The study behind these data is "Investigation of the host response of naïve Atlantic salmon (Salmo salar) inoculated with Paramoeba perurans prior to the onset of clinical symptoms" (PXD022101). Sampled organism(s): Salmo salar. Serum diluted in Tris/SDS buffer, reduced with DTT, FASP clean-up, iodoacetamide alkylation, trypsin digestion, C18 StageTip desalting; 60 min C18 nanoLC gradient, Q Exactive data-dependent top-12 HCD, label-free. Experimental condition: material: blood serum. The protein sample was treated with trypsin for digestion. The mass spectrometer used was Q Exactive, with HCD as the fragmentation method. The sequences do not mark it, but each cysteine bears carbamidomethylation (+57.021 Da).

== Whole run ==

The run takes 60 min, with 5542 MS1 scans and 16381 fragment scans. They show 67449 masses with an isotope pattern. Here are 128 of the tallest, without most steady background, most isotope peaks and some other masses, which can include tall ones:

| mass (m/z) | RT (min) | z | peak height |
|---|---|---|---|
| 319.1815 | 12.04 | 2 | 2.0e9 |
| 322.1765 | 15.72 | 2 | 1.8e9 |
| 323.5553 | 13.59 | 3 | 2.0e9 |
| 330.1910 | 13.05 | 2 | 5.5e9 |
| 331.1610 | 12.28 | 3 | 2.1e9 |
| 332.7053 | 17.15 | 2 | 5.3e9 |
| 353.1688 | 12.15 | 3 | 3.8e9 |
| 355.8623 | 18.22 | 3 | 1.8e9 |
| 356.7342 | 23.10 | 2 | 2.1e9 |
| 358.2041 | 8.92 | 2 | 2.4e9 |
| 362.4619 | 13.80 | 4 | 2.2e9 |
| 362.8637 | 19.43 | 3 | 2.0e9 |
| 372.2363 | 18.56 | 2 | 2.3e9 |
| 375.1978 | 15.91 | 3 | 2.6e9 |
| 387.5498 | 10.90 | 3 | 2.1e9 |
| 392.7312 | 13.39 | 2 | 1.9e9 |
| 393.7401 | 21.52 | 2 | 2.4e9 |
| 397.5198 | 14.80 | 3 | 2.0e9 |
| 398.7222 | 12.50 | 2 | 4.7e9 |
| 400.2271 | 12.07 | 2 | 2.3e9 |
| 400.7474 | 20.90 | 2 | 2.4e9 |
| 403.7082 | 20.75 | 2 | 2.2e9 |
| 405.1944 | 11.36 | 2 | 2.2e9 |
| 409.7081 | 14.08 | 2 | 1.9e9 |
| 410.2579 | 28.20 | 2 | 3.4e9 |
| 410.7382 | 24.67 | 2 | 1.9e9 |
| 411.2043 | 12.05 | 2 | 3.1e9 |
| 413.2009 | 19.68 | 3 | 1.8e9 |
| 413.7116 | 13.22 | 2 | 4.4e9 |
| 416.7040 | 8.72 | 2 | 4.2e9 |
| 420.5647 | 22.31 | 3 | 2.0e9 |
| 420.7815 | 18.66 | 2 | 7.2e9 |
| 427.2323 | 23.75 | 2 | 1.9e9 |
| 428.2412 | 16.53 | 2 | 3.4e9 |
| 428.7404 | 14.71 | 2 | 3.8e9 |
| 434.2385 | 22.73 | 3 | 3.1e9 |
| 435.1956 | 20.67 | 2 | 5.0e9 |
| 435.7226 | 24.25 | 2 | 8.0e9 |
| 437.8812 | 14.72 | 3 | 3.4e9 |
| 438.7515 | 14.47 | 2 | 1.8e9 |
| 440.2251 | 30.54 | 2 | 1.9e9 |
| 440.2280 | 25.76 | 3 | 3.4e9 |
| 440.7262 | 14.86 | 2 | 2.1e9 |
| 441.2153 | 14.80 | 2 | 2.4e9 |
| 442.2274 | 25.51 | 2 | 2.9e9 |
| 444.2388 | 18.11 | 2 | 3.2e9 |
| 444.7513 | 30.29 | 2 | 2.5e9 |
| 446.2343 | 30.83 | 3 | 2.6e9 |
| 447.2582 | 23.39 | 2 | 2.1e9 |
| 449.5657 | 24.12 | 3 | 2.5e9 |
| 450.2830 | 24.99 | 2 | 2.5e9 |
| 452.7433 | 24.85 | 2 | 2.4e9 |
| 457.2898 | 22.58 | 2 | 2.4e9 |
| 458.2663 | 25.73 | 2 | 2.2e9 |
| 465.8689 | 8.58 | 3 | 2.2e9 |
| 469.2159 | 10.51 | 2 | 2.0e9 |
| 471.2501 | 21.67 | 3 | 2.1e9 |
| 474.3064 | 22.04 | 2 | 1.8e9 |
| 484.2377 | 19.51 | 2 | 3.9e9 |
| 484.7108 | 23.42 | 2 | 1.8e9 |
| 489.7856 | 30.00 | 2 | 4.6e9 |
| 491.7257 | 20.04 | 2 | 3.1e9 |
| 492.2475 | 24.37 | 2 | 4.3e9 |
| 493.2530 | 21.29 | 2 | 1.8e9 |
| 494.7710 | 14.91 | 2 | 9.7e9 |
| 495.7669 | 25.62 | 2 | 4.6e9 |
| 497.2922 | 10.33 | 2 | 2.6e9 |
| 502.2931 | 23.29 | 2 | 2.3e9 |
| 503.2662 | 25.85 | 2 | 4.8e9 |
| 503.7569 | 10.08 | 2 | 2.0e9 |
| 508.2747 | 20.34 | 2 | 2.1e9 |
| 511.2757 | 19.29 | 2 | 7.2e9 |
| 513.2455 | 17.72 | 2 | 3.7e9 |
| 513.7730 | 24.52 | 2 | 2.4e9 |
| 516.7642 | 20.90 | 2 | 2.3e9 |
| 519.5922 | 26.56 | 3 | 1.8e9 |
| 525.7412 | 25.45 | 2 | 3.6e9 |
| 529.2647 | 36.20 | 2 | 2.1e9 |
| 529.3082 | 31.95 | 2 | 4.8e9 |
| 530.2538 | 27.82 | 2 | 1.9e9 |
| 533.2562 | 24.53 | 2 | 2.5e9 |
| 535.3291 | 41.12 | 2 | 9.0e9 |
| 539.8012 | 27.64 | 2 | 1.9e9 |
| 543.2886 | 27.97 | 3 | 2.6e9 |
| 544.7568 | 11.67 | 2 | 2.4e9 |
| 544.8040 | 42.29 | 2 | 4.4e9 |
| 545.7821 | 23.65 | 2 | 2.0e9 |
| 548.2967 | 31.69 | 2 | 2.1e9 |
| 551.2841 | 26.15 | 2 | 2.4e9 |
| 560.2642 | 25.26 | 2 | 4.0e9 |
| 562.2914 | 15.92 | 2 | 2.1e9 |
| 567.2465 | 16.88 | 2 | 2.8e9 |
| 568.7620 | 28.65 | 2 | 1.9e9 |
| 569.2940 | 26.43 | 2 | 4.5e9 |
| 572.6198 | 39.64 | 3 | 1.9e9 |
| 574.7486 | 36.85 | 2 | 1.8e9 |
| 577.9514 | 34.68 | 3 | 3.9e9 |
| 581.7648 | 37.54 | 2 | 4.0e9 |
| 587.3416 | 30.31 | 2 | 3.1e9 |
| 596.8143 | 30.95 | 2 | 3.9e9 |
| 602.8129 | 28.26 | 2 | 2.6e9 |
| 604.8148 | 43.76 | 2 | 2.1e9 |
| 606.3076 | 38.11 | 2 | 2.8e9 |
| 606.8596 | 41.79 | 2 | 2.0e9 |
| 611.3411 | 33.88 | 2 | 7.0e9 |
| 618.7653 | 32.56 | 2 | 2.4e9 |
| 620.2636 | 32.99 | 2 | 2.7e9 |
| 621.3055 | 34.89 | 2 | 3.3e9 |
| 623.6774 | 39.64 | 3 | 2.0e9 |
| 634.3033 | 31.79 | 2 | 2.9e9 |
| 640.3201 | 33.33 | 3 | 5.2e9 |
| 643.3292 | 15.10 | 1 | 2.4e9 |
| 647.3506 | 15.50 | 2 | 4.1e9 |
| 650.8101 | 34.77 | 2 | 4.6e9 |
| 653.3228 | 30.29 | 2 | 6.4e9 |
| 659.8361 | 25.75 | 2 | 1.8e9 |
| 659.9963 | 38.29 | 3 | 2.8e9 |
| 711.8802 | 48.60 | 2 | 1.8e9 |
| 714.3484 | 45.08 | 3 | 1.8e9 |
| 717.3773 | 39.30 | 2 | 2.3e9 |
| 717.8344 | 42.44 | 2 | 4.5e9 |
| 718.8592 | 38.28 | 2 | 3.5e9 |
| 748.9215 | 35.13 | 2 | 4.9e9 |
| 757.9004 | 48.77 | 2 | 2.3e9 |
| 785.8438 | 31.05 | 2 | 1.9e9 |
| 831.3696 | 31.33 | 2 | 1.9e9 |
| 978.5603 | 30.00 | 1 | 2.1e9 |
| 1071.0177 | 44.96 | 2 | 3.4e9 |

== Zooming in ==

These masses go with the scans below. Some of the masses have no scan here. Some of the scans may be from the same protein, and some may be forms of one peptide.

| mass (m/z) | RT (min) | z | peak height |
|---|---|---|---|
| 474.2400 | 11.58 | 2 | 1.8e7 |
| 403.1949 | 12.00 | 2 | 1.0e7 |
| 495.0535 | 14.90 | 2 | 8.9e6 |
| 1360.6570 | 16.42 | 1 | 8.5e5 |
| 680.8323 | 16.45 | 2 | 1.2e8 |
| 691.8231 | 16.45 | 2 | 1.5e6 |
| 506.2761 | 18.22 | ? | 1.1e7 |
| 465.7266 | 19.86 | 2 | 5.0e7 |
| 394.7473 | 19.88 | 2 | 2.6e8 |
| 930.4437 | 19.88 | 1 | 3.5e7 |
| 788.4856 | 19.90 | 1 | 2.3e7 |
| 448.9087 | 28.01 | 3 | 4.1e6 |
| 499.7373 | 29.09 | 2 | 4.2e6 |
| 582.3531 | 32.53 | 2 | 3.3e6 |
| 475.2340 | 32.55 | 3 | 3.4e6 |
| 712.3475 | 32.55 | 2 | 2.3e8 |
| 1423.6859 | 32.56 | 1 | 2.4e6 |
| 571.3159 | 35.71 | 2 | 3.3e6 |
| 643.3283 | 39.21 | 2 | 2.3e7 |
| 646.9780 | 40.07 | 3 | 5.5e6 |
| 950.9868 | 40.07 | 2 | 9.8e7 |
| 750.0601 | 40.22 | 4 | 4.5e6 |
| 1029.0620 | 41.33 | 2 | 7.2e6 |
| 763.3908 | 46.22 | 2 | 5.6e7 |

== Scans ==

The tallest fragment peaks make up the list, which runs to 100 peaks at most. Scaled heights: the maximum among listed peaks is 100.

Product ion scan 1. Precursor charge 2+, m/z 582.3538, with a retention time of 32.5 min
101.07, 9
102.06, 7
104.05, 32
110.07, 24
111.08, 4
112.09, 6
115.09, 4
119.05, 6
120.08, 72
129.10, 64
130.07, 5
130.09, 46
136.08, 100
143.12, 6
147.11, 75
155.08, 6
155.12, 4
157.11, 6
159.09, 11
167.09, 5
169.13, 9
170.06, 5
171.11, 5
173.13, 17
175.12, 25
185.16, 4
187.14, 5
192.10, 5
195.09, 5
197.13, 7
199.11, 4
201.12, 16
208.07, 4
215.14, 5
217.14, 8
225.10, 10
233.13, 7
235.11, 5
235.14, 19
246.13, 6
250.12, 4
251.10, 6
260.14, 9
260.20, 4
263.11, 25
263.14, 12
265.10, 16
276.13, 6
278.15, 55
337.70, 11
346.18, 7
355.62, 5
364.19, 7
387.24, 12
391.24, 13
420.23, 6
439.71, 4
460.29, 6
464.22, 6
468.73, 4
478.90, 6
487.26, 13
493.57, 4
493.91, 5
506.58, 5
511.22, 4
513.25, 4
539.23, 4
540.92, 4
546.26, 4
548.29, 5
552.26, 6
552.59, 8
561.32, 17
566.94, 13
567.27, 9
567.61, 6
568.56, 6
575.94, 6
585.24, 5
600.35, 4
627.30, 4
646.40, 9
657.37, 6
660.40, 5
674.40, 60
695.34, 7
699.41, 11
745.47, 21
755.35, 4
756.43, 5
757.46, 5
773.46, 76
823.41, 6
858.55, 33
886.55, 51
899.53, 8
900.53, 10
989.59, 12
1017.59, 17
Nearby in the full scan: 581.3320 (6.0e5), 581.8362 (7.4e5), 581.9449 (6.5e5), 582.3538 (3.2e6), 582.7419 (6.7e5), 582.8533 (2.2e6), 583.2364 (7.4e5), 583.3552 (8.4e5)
Peptide call: RVAAYLVLMK
Match confidence: very strong, 99%
Source protein: Apolipoprotein B-100 isoform X1 (apobb.1, A0A1S3M8X5)
Annotated peaks:
104.05	imm. M
112.09	imm. R-NH3
129.10	y1-H2O
130.09	y1-NH3
136.08	imm. Y
143.12	internal VA-CO
147.11	y1
171.11	internal VA
235.11	internal AY
260.14	y2-H2O
278.15	y2
337.70	b6 2+
387.24	b7 2+
391.24	y3
646.40	a6
657.37	b6-NH3
674.40	b6
745.47	a7
773.46	b7
858.55	a8
886.55	b8
1017.59	b9

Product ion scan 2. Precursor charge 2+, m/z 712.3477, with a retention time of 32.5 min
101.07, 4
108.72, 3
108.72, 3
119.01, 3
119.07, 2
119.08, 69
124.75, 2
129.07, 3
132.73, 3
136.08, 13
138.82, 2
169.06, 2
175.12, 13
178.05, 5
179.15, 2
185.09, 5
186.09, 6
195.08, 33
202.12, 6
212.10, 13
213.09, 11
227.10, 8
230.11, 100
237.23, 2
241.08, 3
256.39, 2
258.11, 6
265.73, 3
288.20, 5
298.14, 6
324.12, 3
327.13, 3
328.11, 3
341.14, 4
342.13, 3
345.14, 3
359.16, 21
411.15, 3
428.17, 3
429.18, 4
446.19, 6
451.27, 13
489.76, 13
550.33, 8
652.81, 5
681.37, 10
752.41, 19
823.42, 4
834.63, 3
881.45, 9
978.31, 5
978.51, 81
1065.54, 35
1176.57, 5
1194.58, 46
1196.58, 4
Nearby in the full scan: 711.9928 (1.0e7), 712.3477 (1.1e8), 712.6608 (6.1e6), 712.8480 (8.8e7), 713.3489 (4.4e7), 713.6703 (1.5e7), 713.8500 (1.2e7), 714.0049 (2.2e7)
Peptide call: TQESPEAMVYLR
Match confidence: very strong, 99%
Source protein: Apolipoprotein B-100 isoform X1 (apobb.1, A0A1S3M8X5)
Annotated peaks:
101.07	imm. Q
136.08	imm. Y
175.12	y1
185.09	internal SP
202.12	a2
212.10	b2-H2O
213.09	b2-NH3
227.10	internal PE
230.11	b2
258.11	internal QE
288.20	y2
298.14	internal PEA
327.13	internal QES-H2O
341.14	b3-H2O
342.13	b3-NH3
345.14	internal QES
359.16	b3
446.19	b4
451.27	y3
489.76	y8 2+
550.33	y4
652.81	y11-H2O 2+
681.37	y5
752.41	y6
881.45	y7
978.51	y8
1065.54	y9
1176.57	y10-H2O
1194.58	y10

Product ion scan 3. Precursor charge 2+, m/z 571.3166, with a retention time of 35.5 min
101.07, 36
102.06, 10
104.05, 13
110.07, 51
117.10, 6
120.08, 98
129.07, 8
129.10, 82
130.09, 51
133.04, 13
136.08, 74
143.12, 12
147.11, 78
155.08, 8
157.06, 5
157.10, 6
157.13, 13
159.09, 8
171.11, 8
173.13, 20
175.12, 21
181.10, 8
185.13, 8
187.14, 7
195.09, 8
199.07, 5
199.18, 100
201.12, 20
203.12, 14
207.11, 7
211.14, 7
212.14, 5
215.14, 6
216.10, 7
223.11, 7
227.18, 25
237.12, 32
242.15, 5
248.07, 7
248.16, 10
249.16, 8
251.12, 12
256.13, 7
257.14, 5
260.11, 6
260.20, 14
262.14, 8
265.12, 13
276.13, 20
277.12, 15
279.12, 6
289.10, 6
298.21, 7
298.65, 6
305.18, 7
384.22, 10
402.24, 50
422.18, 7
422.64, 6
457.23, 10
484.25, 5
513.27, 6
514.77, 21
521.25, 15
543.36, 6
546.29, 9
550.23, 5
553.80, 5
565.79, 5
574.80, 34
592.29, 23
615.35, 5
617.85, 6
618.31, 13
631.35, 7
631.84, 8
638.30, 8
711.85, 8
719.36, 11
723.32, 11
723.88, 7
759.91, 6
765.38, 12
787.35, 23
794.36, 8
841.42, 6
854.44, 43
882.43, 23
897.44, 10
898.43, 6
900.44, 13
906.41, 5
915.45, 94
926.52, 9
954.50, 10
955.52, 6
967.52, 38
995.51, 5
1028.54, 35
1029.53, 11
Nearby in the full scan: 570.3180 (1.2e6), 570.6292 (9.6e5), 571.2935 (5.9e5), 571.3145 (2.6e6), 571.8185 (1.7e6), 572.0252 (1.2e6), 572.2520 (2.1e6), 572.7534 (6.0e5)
Peptide call: LLGNELGYLK and a sodium ion in place of a proton (+21.982 Da), position not fixed by the fragments
Match confidence: strong, 90%
Source protein: Apolipoprotein B-100 isoform X1 (apobb.1, A0A1S3M8X5)
Annotated peaks:
129.10	y1-H2O
130.09	y1-NH3
136.08	imm. Y
147.11	y1
199.18	a2
227.18	b2
260.20	y2
514.77	y9 2+
719.36	b7
841.42	y7-NH3
854.44	a8
882.43	b8
897.44	y8-H2O
898.43	y8-NH3
915.45	y8
967.52	a9
995.51	b9
1028.54	y9

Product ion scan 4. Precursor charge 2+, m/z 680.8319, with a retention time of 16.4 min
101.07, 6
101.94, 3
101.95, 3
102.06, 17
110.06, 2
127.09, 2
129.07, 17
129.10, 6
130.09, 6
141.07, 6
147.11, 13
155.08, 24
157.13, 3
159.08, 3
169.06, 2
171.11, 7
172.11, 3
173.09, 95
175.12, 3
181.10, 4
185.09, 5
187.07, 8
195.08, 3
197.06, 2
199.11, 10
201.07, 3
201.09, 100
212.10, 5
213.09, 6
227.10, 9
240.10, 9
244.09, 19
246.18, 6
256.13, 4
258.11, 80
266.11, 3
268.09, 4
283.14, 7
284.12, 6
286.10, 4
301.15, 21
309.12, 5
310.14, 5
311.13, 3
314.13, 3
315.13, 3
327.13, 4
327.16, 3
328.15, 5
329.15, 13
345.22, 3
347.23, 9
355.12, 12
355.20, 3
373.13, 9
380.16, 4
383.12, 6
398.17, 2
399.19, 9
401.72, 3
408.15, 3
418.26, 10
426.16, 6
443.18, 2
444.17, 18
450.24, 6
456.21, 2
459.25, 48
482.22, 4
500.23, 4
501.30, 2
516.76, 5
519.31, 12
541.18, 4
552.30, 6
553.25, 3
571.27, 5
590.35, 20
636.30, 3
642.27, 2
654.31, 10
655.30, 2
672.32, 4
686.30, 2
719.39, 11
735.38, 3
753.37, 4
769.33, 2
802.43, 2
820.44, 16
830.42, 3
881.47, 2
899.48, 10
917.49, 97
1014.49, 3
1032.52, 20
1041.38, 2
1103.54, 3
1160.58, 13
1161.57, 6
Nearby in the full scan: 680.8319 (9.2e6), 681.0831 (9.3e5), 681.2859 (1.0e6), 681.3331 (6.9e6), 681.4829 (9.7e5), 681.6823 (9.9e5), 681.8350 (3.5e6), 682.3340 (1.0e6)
Peptide call: AEGADPTEATATVK
Match confidence: very strong, 99%
Source protein: Apolipoprotein B-100 isoform X1 (apobb.1, A0A1S3M8X5)
Annotated peaks:
101.07	internal GA-CO
102.06	imm. E
129.07	internal GA
129.10	y1-H2O
130.09	y1-NH3
147.11	y1
159.08	internal EG-CO
169.06	internal EG-H2O
171.11	internal PT-CO
173.09	a2
181.10	internal PT-H2O
185.09	internal DP-CO
187.07	internal EG
199.11	internal PT
201.09	b2
213.09	internal DP
240.10	b3-H2O
244.09	internal GAD
246.18	y2
258.11	b3
284.12	internal ADP
301.15	a4
310.14	internal PTE-H2O
311.13	b4-H2O
314.13	internal DPT
328.15	internal PTE
329.15	b4
347.23	y3
373.13	internal EGAD
399.19	internal PTEA
401.72	y8-H2O 2+
418.26	y4
426.16	b5-H2O
443.18	internal DPTE
444.17	b5
450.24	y9-H2O 2+
459.25	y9 2+
500.23	internal PTEAT
501.30	y5-H2O
516.76	y10 2+
519.31	y5
571.27	internal PTEATA
590.35	y6
642.27	b7
672.32	precursor-NH3 2+
719.39	y7
802.43	y8-H2O
820.44	y8
899.48	y9-H2O
917.49	y9
1032.52	y10
1160.58	y12

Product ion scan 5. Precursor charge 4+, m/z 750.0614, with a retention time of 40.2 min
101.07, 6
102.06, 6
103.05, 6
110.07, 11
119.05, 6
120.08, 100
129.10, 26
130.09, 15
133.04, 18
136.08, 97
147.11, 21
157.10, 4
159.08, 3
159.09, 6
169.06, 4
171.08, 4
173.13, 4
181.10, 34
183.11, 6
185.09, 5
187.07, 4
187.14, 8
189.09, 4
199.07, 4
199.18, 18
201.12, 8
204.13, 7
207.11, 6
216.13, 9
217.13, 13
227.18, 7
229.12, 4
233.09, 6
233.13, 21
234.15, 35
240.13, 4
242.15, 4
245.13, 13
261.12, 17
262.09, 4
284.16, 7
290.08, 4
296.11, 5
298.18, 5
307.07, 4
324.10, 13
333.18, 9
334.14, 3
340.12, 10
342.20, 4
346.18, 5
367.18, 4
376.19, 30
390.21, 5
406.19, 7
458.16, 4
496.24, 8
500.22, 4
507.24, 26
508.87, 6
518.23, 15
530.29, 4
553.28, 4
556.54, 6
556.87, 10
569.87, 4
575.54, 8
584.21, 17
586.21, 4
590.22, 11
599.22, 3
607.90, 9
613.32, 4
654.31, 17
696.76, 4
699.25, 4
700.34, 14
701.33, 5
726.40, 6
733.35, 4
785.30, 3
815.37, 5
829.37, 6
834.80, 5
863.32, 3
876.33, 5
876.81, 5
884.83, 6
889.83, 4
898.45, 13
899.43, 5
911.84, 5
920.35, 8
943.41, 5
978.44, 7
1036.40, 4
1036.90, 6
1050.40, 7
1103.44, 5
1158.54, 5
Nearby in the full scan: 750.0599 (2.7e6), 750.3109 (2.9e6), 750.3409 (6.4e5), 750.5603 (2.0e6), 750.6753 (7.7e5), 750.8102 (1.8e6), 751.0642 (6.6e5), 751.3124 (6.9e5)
Peptide call: YCTTLQYSDASSHDTAPYFPFTGDSK, carrying a potassium ion in place of a proton (+37.956 Da) at an undetermined site
Match confidence: weak, 40%
Source protein: Apolipoprotein B-100 isoform X1 (apobb.1, A0A1S3M8X5), if the peptide is right
Annotated peaks:
101.07	imm. Q
110.07	imm. H
120.08	imm. F
129.10	y1-H2O
130.09	y1-NH3
133.04	imm. C(cam)
136.08	imm. Y
147.11	y1
159.08	internal AS
216.13	y2-H2O
217.13	internal FP-CO
233.13	internal PY-CO
234.15	y2
242.15	internal LQ
245.13	internal FP
261.12	internal PY
262.09	internal CT
296.11	a2
324.10	b2
340.12	internal SHD
346.18	internal PFT
367.18	y7-H2O 2+
376.19	y7 2+
406.19	y4
507.24	y5
654.31	y6
733.35	y7-H2O
876.33	b15-NH3 2+
884.83	b15 2+
911.84	b16-NH3 2+
920.35	b16 2+
1050.40	b18 2+
1158.54	y10

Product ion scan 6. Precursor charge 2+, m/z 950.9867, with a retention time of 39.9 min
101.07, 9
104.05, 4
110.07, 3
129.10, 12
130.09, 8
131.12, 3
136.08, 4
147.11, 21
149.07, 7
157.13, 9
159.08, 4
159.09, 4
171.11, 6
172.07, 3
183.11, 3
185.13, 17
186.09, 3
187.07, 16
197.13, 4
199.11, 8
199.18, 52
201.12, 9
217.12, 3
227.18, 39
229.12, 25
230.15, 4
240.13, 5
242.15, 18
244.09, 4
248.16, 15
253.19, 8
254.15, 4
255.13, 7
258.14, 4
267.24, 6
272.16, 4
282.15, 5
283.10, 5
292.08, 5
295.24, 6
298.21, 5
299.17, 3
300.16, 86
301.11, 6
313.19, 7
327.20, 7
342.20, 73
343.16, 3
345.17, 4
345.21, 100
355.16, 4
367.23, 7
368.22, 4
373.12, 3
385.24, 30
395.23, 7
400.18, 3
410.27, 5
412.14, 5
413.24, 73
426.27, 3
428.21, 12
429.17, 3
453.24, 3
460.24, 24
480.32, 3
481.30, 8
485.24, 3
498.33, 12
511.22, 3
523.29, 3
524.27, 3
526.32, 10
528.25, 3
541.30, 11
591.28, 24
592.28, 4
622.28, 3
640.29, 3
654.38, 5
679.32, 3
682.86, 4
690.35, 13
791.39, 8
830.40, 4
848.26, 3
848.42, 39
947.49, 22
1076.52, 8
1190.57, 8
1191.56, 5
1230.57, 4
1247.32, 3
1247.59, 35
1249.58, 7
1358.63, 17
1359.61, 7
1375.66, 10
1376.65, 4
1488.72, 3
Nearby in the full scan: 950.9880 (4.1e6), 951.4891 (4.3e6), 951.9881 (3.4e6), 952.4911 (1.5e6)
Peptide call: ILDALQGNEVGTVMDPTK
Match confidence: very strong, 99%
Source protein: Apolipoprotein B-100 isoform X1 (apobb.1, A0A1S3M8X5)
Annotated peaks:
101.07	imm. Q
104.05	imm. M
129.10	y1-H2O
130.09	y1-NH3
147.11	y1
157.13	internal AL-CO
159.08	internal GT
171.11	internal PT-CO
172.07	internal GN
183.11	internal TV-H2O
185.13	internal AL
186.09	internal QG
187.07	internal DA
199.11	internal PT
199.18	a2
201.12	internal TV
227.18	b2
229.12	internal LD
230.15	y2-H2O
240.13	internal VGT-H2O
242.15	internal LQ
244.09	internal NE
248.16	y2
258.14	internal VGT
283.10	internal GNE-H2O
299.17	internal LQG
300.16	internal LDA
301.11	internal GNE
313.19	internal ALQ
327.20	y3-H2O
342.20	b3
345.21	y3
385.24	a4
395.23	b4-H2O
400.18	internal GNEV
413.24	b4
428.21	internal DALQ
429.17	internal QGNE
460.24	y4
498.33	a5
526.32	b5
591.28	y5
654.38	b6
679.32	y13-H2O 2+
690.35	y6
791.39	y7
830.40	y8-H2O
848.42	y8
947.49	y9
1076.52	y10
1190.57	y11
1230.57	y12-NH3
1247.59	y12
1358.63	y13-NH3
1375.66	y13

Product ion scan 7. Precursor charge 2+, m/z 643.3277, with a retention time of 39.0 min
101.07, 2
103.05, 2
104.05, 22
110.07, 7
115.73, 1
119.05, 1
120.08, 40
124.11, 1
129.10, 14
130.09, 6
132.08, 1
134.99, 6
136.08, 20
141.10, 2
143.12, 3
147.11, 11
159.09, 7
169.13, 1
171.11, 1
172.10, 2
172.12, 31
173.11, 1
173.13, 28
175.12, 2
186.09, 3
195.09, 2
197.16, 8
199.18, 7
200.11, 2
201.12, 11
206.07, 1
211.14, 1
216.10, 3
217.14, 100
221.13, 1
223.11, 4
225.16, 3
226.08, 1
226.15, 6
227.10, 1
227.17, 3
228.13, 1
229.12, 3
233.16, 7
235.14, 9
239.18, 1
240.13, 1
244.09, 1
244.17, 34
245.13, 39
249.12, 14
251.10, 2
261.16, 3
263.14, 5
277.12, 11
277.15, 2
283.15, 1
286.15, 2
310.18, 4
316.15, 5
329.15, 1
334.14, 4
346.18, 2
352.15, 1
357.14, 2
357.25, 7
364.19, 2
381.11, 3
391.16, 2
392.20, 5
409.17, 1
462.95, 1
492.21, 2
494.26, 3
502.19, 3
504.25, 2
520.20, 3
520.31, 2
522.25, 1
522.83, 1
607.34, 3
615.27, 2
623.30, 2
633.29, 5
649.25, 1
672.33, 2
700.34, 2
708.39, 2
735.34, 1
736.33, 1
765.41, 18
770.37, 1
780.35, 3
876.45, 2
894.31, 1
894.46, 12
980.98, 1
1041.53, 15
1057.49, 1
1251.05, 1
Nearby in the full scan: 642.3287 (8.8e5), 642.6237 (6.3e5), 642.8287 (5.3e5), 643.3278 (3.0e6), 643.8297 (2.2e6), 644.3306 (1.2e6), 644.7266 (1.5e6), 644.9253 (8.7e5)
Peptide call: MLFEGTSYLPK
Match confidence: very strong, 99%
Source protein: Apolipoprotein B-100 isoform X1 (apobb.1, A0A1S3M8X5)
Annotated peaks:
104.05	imm. M
120.08	imm. F
129.10	y1-H2O
130.09	y1-NH3
136.08	imm. Y
147.11	y1
211.14	internal LP
217.14	a2
223.11	internal SY-CO
226.15	y2-H2O
233.16	internal LF-CO
244.17	y2
245.13	b2
249.12	internal FE-CO
251.10	internal SY
261.16	internal LF
277.12	internal FE
334.14	internal FEG
346.18	internal SYL-H2O
352.15	internal TSY
357.25	y3
364.19	internal SYL
392.20	b3
409.17	internal GTSY
520.31	y4
607.34	y5
708.39	y6
765.41	y7
876.45	y8-H2O
894.46	y8
1041.53	y9

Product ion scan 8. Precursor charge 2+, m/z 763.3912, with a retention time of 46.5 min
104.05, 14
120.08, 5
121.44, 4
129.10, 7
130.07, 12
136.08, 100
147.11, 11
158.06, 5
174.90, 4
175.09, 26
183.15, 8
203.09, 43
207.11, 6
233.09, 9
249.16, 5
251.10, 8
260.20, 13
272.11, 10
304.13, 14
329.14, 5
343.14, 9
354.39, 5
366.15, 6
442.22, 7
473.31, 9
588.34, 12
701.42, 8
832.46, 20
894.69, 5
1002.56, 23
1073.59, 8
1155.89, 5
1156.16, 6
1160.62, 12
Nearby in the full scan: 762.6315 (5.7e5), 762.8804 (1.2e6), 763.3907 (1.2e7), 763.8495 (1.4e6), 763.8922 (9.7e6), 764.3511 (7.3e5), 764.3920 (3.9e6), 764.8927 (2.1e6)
Peptide call: MAYSAGLMIDNVLK
Match confidence: very strong, 99%
Source protein: Apolipoprotein B-100 isoform X1 (apobb.1, A0A1S3M8X5)
Annotated peaks:
104.05	imm. M
129.10	y1-H2O
136.08	imm. Y
147.11	y1
175.09	a2
203.09	b2
233.09	internal YS-H2O
251.10	internal YS
260.20	y2
329.14	internal DNV
366.15	b3
473.31	y4
588.34	y5
701.42	y6
832.46	y7
1002.56	y9
1073.59	y10
1160.62	y11

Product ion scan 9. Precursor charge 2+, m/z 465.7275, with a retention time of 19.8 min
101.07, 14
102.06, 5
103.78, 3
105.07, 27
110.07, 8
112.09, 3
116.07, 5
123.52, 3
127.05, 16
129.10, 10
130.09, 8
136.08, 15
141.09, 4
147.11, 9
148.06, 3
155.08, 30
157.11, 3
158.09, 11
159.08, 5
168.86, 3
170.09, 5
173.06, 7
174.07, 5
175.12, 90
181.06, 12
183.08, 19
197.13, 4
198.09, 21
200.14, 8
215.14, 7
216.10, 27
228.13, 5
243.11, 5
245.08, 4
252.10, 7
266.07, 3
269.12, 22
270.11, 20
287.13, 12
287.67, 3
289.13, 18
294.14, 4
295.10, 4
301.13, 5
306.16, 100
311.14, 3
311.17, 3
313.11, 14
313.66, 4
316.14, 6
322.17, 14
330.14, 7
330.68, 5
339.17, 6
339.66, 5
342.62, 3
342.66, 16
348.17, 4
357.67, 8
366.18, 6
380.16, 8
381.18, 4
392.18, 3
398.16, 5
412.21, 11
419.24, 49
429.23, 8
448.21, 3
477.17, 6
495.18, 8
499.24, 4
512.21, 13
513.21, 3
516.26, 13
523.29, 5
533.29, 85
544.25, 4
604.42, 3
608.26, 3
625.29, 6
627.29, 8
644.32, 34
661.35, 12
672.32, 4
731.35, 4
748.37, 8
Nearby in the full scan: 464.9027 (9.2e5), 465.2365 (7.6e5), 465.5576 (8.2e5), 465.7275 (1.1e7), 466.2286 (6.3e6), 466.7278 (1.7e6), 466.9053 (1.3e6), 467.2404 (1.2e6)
Peptide call: (pyro)-QASQNIMR
Match confidence: very strong, 99%
Source protein: Apolipoprotein B-100 isoform X1 (apobb.1, A0A1S3M8X5)
Annotated peaks:
101.07	imm. Q
112.09	imm. R-NH3
155.08	a2
157.11	y1-H2O
158.09	y1-NH3
159.08	internal AS
175.12	y1
183.08	b2
198.09	internal SQ-H2O
200.14	internal NI-CO
216.10	internal SQ
228.13	internal NI
243.11	internal QN
252.10	b3-H2O
269.12	internal ASQ-H2O
270.11	b3
287.13	internal ASQ
289.13	y2-NH3
306.16	y2
330.14	internal SQN
366.18	y6-NH3 2+
380.16	b4-H2O
419.24	y3
495.18	b5-NH3
512.21	b5
516.26	y4-NH3
533.29	y4
608.26	b6-NH3
625.29	b6
644.32	y5-NH3
661.35	y5
731.35	y6-NH3
748.37	y6

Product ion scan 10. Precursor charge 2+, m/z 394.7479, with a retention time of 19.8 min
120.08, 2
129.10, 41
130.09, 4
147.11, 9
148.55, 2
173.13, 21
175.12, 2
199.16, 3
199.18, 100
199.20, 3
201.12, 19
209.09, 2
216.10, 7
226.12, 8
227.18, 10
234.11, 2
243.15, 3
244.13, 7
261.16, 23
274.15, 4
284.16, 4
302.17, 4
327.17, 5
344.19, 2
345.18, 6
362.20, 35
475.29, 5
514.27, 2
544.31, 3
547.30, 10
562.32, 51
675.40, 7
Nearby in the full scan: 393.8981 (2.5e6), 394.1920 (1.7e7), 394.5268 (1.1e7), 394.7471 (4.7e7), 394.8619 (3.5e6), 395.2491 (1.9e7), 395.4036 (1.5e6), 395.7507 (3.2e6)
Peptide call: LISITNK
Match confidence: very strong, 99%
Source protein: Apolipoprotein B-100 isoform X1 (apobb.1, A0A1S3M8X5)
Annotated peaks:
129.10	y1-H2O
130.09	y1-NH3
147.11	y1
173.13	internal IS-CO
199.18	a2
201.12	internal IS
216.10	internal TN
227.18	b2
243.15	y2-H2O
244.13	y2-NH3
261.16	y2
284.16	internal SIT-H2O
302.17	internal SIT
344.19	y3-H2O
345.18	y3-NH3
362.20	y3
475.29	y4
544.31	y5-H2O
562.32	y5
675.40	y6

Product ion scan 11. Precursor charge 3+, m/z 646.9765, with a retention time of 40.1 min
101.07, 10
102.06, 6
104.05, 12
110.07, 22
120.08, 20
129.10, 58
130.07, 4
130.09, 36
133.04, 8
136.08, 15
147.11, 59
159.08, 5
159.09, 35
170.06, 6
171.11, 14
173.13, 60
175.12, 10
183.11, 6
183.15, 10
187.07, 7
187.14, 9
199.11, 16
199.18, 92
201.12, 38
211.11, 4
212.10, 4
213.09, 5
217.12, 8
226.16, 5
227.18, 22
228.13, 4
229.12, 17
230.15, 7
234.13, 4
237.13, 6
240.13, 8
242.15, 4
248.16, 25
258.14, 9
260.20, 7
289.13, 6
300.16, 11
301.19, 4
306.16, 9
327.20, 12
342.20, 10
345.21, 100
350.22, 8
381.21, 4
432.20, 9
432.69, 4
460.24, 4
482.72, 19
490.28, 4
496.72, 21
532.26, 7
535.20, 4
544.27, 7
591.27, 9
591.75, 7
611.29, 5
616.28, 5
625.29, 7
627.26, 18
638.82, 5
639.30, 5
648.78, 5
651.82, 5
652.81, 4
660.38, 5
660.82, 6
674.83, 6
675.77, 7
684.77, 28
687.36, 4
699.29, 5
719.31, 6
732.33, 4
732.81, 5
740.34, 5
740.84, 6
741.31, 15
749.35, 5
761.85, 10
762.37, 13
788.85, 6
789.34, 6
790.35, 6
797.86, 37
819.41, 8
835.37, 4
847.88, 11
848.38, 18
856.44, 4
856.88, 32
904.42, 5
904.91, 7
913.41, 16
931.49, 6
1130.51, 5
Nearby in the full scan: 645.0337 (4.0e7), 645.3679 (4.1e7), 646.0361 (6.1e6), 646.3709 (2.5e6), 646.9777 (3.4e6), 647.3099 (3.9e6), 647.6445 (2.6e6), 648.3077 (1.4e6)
Peptide call: ILDALQGNEVGTVMDPTK with a calcium ion in place of two protons (+37.947 Da); the site is not settled
Match confidence: weak, 40%
Source protein: Apolipoprotein B-100 isoform X1 (apobb.1, A0A1S3M8X5), if the peptide is right
Annotated peaks:
101.07	imm. Q
102.06	imm. E
104.05	imm. M
129.10	y1-H2O
130.09	y1-NH3
147.11	y1
199.18	a2
227.18	b2
230.15	y2-H2O
240.13	internal VGT-H2O
248.16	y2
258.14	internal VGT
327.20	y3-H2O
345.21	y3
460.24	y4
732.33	b7-NH3
749.35	b7
847.88	y16-H2O 2+
848.38	y16-H2O 2+ isotope
856.88	y16 2+
904.42	y17-H2O 2+
904.91	y17-NH3 2+
913.41	y17 2+
1130.51	b11-H2O

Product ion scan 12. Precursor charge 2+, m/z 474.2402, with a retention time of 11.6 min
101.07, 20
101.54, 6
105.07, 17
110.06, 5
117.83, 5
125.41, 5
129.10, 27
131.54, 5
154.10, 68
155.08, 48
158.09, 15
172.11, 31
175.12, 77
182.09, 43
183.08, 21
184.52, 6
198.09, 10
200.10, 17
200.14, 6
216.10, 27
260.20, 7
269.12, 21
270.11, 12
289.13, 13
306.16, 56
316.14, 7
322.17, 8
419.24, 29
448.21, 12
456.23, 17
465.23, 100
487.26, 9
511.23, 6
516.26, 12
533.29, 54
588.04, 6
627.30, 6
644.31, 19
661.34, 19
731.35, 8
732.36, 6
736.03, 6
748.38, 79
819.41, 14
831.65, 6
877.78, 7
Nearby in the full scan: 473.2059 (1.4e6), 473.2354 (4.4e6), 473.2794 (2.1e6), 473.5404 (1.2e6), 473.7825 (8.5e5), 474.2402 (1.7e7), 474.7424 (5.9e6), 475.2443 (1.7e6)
Compared with scan 9, this peptide measures about 17.03 Da heavier. Recurring here: that scan's y1, y2, y3, y4, y5 and y6. Moved by the same mass: scan 9's b2 to 200.10.
Peptide call: QASQNIMR
Match confidence: very strong, 99%
Source protein: Apolipoprotein B-100 isoform X1 (apobb.1, A0A1S3M8X5)
Annotated peaks:
101.07	a1
158.09	y1-NH3
172.11	a2
175.12	y1
182.09	b2-H2O
183.08	b2-NH3
198.09	internal SQ-H2O
200.10	b2
216.10	internal SQ
269.12	b3-H2O
270.11	b3-NH3
289.13	y2-NH3
306.16	y2
419.24	y3
465.23	precursor-H2O 2+
511.23	b5-H2O
516.26	y4-NH3
533.29	y4
644.31	y5-NH3
661.34	y5
731.35	y6-NH3
748.38	y6
819.41	y7

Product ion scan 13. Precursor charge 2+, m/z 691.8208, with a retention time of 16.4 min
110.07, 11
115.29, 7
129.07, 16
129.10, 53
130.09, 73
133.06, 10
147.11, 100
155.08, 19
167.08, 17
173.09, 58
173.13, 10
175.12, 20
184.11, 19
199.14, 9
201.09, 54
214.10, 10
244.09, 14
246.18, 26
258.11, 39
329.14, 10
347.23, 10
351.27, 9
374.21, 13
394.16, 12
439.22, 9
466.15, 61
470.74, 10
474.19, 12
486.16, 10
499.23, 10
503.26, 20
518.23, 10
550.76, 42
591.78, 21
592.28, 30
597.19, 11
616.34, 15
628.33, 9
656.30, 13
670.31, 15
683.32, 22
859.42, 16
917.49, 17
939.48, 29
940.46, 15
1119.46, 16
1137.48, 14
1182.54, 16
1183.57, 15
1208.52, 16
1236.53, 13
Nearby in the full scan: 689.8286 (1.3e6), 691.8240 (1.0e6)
Relative to scan 4, the neutral mass is about 21.98 Da heavier. The peaks in common include scan 4's b2, b3, b4, y1, y2, y3 and y9. Shifted by that mass: scan 4's b5 to 466.15, y12 to 1182.54.
Peptide call: AEGADPTEATATVK with a sodium ion in place of a proton (+21.982 Da) (unlocalised)
Match confidence: strong, 90%
Source protein: Apolipoprotein B-100 isoform X1 (apobb.1, A0A1S3M8X5)
Annotated peaks:
129.07	internal GA
129.10	y1-H2O
130.09	y1-NH3
147.11	y1
173.09	a2
201.09	b2
246.18	y2
258.11	b3
329.14	b4
347.23	y3
466.15	b5
591.78	y12 2+
592.28	y12 2+ isotope
656.30	y13 2+
683.32	precursor-NH3 2+
917.49	y9
1119.46	b12-H2O
1137.48	b12
1182.54	y12
1236.53	b13

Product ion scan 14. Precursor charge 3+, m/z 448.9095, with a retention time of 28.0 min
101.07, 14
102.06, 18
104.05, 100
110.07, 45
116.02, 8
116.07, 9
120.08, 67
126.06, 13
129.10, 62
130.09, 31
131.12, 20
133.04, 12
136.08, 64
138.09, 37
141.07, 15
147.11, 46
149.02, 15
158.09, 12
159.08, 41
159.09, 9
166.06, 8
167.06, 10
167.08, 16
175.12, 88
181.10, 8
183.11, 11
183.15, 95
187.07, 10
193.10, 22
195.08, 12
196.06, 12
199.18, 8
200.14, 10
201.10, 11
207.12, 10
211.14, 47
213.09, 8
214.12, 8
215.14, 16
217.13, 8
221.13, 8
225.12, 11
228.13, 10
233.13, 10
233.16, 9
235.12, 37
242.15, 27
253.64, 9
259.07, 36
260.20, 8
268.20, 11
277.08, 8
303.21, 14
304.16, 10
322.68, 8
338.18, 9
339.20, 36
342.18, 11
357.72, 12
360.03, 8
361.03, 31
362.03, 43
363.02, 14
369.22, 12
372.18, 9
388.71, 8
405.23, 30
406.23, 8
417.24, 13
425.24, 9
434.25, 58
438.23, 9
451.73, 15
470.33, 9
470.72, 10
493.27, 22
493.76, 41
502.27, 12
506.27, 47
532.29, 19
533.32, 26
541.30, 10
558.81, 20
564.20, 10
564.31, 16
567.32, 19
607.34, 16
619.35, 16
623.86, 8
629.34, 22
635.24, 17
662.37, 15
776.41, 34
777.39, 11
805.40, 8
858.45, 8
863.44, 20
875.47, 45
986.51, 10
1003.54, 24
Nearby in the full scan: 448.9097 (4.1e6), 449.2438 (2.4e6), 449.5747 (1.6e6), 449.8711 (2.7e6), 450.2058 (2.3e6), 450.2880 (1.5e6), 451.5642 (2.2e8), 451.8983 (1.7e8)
Peptide call: MPLQVNEVMKR
Match confidence: very strong, 99%
Source protein: Apolipoprotein B-100 isoform X1 (apobb.1, A0A1S3M8X5)
Annotated peaks:
101.07	imm. Q
102.06	imm. E
104.05	imm. M
158.09	y1-NH3
175.12	y1
201.10	a2
303.21	y2
322.68	y5-H2O 2+
339.20	internal PLQ
342.18	b3
388.71	y6 2+
405.23	y10 3+
434.25	y3
493.27	y8-H2O 2+
493.76	y8-NH3 2+
502.27	y8 2+
533.32	y4
558.81	y9 2+
607.34	y10 2+
662.37	y5
776.41	y6
858.45	y7-NH3
875.47	y7
986.51	y8-NH3
1003.54	y8

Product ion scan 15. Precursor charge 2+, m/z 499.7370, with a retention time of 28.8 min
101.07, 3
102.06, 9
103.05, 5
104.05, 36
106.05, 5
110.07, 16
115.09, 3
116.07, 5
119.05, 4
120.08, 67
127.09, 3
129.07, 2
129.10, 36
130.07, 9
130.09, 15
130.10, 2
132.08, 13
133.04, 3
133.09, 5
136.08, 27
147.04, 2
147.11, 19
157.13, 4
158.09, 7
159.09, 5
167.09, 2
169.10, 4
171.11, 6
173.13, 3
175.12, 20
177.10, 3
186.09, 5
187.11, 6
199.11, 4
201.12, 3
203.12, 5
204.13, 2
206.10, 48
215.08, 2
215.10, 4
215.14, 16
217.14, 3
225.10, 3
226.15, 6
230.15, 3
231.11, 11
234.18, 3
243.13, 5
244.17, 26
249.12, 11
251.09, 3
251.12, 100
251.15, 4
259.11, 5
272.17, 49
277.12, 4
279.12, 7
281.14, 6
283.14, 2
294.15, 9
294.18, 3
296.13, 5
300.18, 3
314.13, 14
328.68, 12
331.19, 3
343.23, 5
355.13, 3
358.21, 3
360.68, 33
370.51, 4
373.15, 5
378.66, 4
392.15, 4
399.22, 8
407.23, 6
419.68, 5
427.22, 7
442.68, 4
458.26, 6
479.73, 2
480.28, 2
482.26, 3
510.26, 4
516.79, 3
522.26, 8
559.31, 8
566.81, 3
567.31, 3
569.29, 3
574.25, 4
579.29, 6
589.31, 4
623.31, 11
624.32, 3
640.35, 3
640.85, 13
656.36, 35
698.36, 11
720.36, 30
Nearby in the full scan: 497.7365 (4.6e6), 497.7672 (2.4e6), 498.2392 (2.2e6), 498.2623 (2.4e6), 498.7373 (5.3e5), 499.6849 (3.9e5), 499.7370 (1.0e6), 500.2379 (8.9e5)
Peptide call: MFPTDLM(ox)K
Match confidence: very strong, 99%
Source protein: Apolipoprotein B-100 isoform X1 (apobb.1, A0A1S3M8X5)
Annotated peaks:
104.05	imm. M
120.08	imm. F
129.10	y1-H2O
130.09	y1-NH3
147.11	y1
230.15	y2-CH4SO
251.12	a2
277.12	y2-NH3
279.12	b2
294.15	y2
296.13	internal PTD-H2O
314.13	internal PTD
328.68	y6-CH4SO 2+
343.23	y3-CH4SO
360.68	y6 2+
407.23	y3
427.22	internal PTDL
458.26	y4-CH4SO
522.26	y4
559.31	y5-CH4SO
574.25	internal PTDLM(ox)
623.31	y5
656.36	y6-CH4SO
720.36	y6

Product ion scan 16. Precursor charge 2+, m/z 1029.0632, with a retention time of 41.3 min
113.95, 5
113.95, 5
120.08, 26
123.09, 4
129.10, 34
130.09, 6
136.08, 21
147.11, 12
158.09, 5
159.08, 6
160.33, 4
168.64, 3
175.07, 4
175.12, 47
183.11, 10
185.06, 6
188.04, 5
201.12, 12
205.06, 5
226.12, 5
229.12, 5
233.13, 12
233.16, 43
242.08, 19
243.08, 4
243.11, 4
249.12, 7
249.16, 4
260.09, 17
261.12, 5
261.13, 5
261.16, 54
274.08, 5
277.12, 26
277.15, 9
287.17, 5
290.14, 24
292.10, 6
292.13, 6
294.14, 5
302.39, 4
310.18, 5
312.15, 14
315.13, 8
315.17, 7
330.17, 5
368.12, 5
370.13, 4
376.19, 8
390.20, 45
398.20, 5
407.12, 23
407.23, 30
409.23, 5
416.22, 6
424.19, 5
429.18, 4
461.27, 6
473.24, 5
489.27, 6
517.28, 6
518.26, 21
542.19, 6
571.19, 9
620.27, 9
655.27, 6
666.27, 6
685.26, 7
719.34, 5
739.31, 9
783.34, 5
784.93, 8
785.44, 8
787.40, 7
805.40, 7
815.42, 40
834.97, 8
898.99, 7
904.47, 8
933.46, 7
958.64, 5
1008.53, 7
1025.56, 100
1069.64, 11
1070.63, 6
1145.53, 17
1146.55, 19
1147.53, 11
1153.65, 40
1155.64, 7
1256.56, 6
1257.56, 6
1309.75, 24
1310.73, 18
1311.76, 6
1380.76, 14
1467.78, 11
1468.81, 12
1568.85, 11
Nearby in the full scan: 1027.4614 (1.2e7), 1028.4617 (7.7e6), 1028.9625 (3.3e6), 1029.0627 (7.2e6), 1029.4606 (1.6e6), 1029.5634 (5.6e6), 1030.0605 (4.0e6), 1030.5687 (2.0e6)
Peptide call: LFEVTSAGVKPIPSLVEDR
Match confidence: very strong, 99%
Source protein: Apolipoprotein B-100 isoform X1 (apobb.1, A0A1S3M8X5)
Annotated peaks:
120.08	imm. F
158.09	y1-NH3
159.08	internal SA
175.12	y1
183.11	internal VT-H2O
201.12	internal VT
229.12	internal EV
233.16	a2
249.12	internal FE-CO
261.16	b2
277.12	internal FE
290.14	y2
312.15	internal EVT-H2O
315.17	internal SAGV
330.17	internal EVT
376.19	internal FEV
390.20	b3
461.27	a4
489.27	b4
518.26	y4
784.93	y15 2+
787.40	b8-H2O
805.40	b8
815.42	y7
898.99	y17 2+
904.47	b9
1008.53	y9-NH3
1025.56	y9
1153.65	y10
1309.75	y12
1568.85	y15

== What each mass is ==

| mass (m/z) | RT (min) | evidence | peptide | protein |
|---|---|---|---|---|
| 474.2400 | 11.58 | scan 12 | QASQNIMR | apobb.1 |
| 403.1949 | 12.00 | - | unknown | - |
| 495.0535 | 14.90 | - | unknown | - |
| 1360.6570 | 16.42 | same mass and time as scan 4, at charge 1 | AEGADPTEATATVK | apobb.1 |
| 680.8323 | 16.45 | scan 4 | AEGADPTEATATVK | apobb.1 |
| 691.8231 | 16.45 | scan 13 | AEGADPTEATATVK with a sodium ion in place of a proton (+21.982 Da); the site is not settled | apobb.1 |
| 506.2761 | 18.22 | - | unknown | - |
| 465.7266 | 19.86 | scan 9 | (pyro)-QASQNIMR | apobb.1 |
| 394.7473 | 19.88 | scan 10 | LISITNK | apobb.1 |
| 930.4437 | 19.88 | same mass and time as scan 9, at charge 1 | (pyro)-QASQNIMR | apobb.1 |
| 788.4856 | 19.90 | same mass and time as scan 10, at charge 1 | LISITNK | apobb.1 |
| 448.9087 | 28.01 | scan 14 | MPLQVNEVMKR | apobb.1 |
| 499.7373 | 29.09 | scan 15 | MFPTDLM(ox)K | apobb.1 |
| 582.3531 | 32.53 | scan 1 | RVAAYLVLMK | apobb.1 |
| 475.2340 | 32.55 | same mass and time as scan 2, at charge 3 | TQESPEAMVYLR | apobb.1 |
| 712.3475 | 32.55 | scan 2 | TQESPEAMVYLR | apobb.1 |
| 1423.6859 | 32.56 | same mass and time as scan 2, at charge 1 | TQESPEAMVYLR | apobb.1 |
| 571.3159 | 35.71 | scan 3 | LLGNELGYLK plus a sodium ion in place of a proton (+21.982 Da), site not determined | apobb.1 |
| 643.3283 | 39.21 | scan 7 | MLFEGTSYLPK | apobb.1 |
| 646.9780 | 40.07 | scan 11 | ILDALQGNEVGTVMDPTK with a calcium ion in place of two protons (+37.947 Da) (unlocalised) (only a guess) | apobb.1, if the peptide is right |
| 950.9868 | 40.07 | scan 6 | ILDALQGNEVGTVMDPTK | apobb.1 |
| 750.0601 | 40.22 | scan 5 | YCTTLQYSDASSHDTAPYFPFTGDSK plus a potassium ion in place of a proton (+37.956 Da), site not determined (only a guess) | apobb.1, if the peptide is right |
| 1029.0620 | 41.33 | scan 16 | LFEVTSAGVKPIPSLVEDR | apobb.1 |
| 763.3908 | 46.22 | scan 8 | MAYSAGLMIDNVLK | apobb.1 |

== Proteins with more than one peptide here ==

- Scans 1, 2, 3, 4, 6, 7, 8, 9, 10, 12, 13, 14, 15 and 16: 12 peptides of Apolipoprotein B-100 isoform X1 (apobb.1, A0A1S3M8X5). These scans cover residues 543-552, 600-617, 631-641, 697-707, 720-727, 742-763, 770-791, 909-934 and 1016-1029 of its 3630 residues. Scans 5 and 11 may belong here too.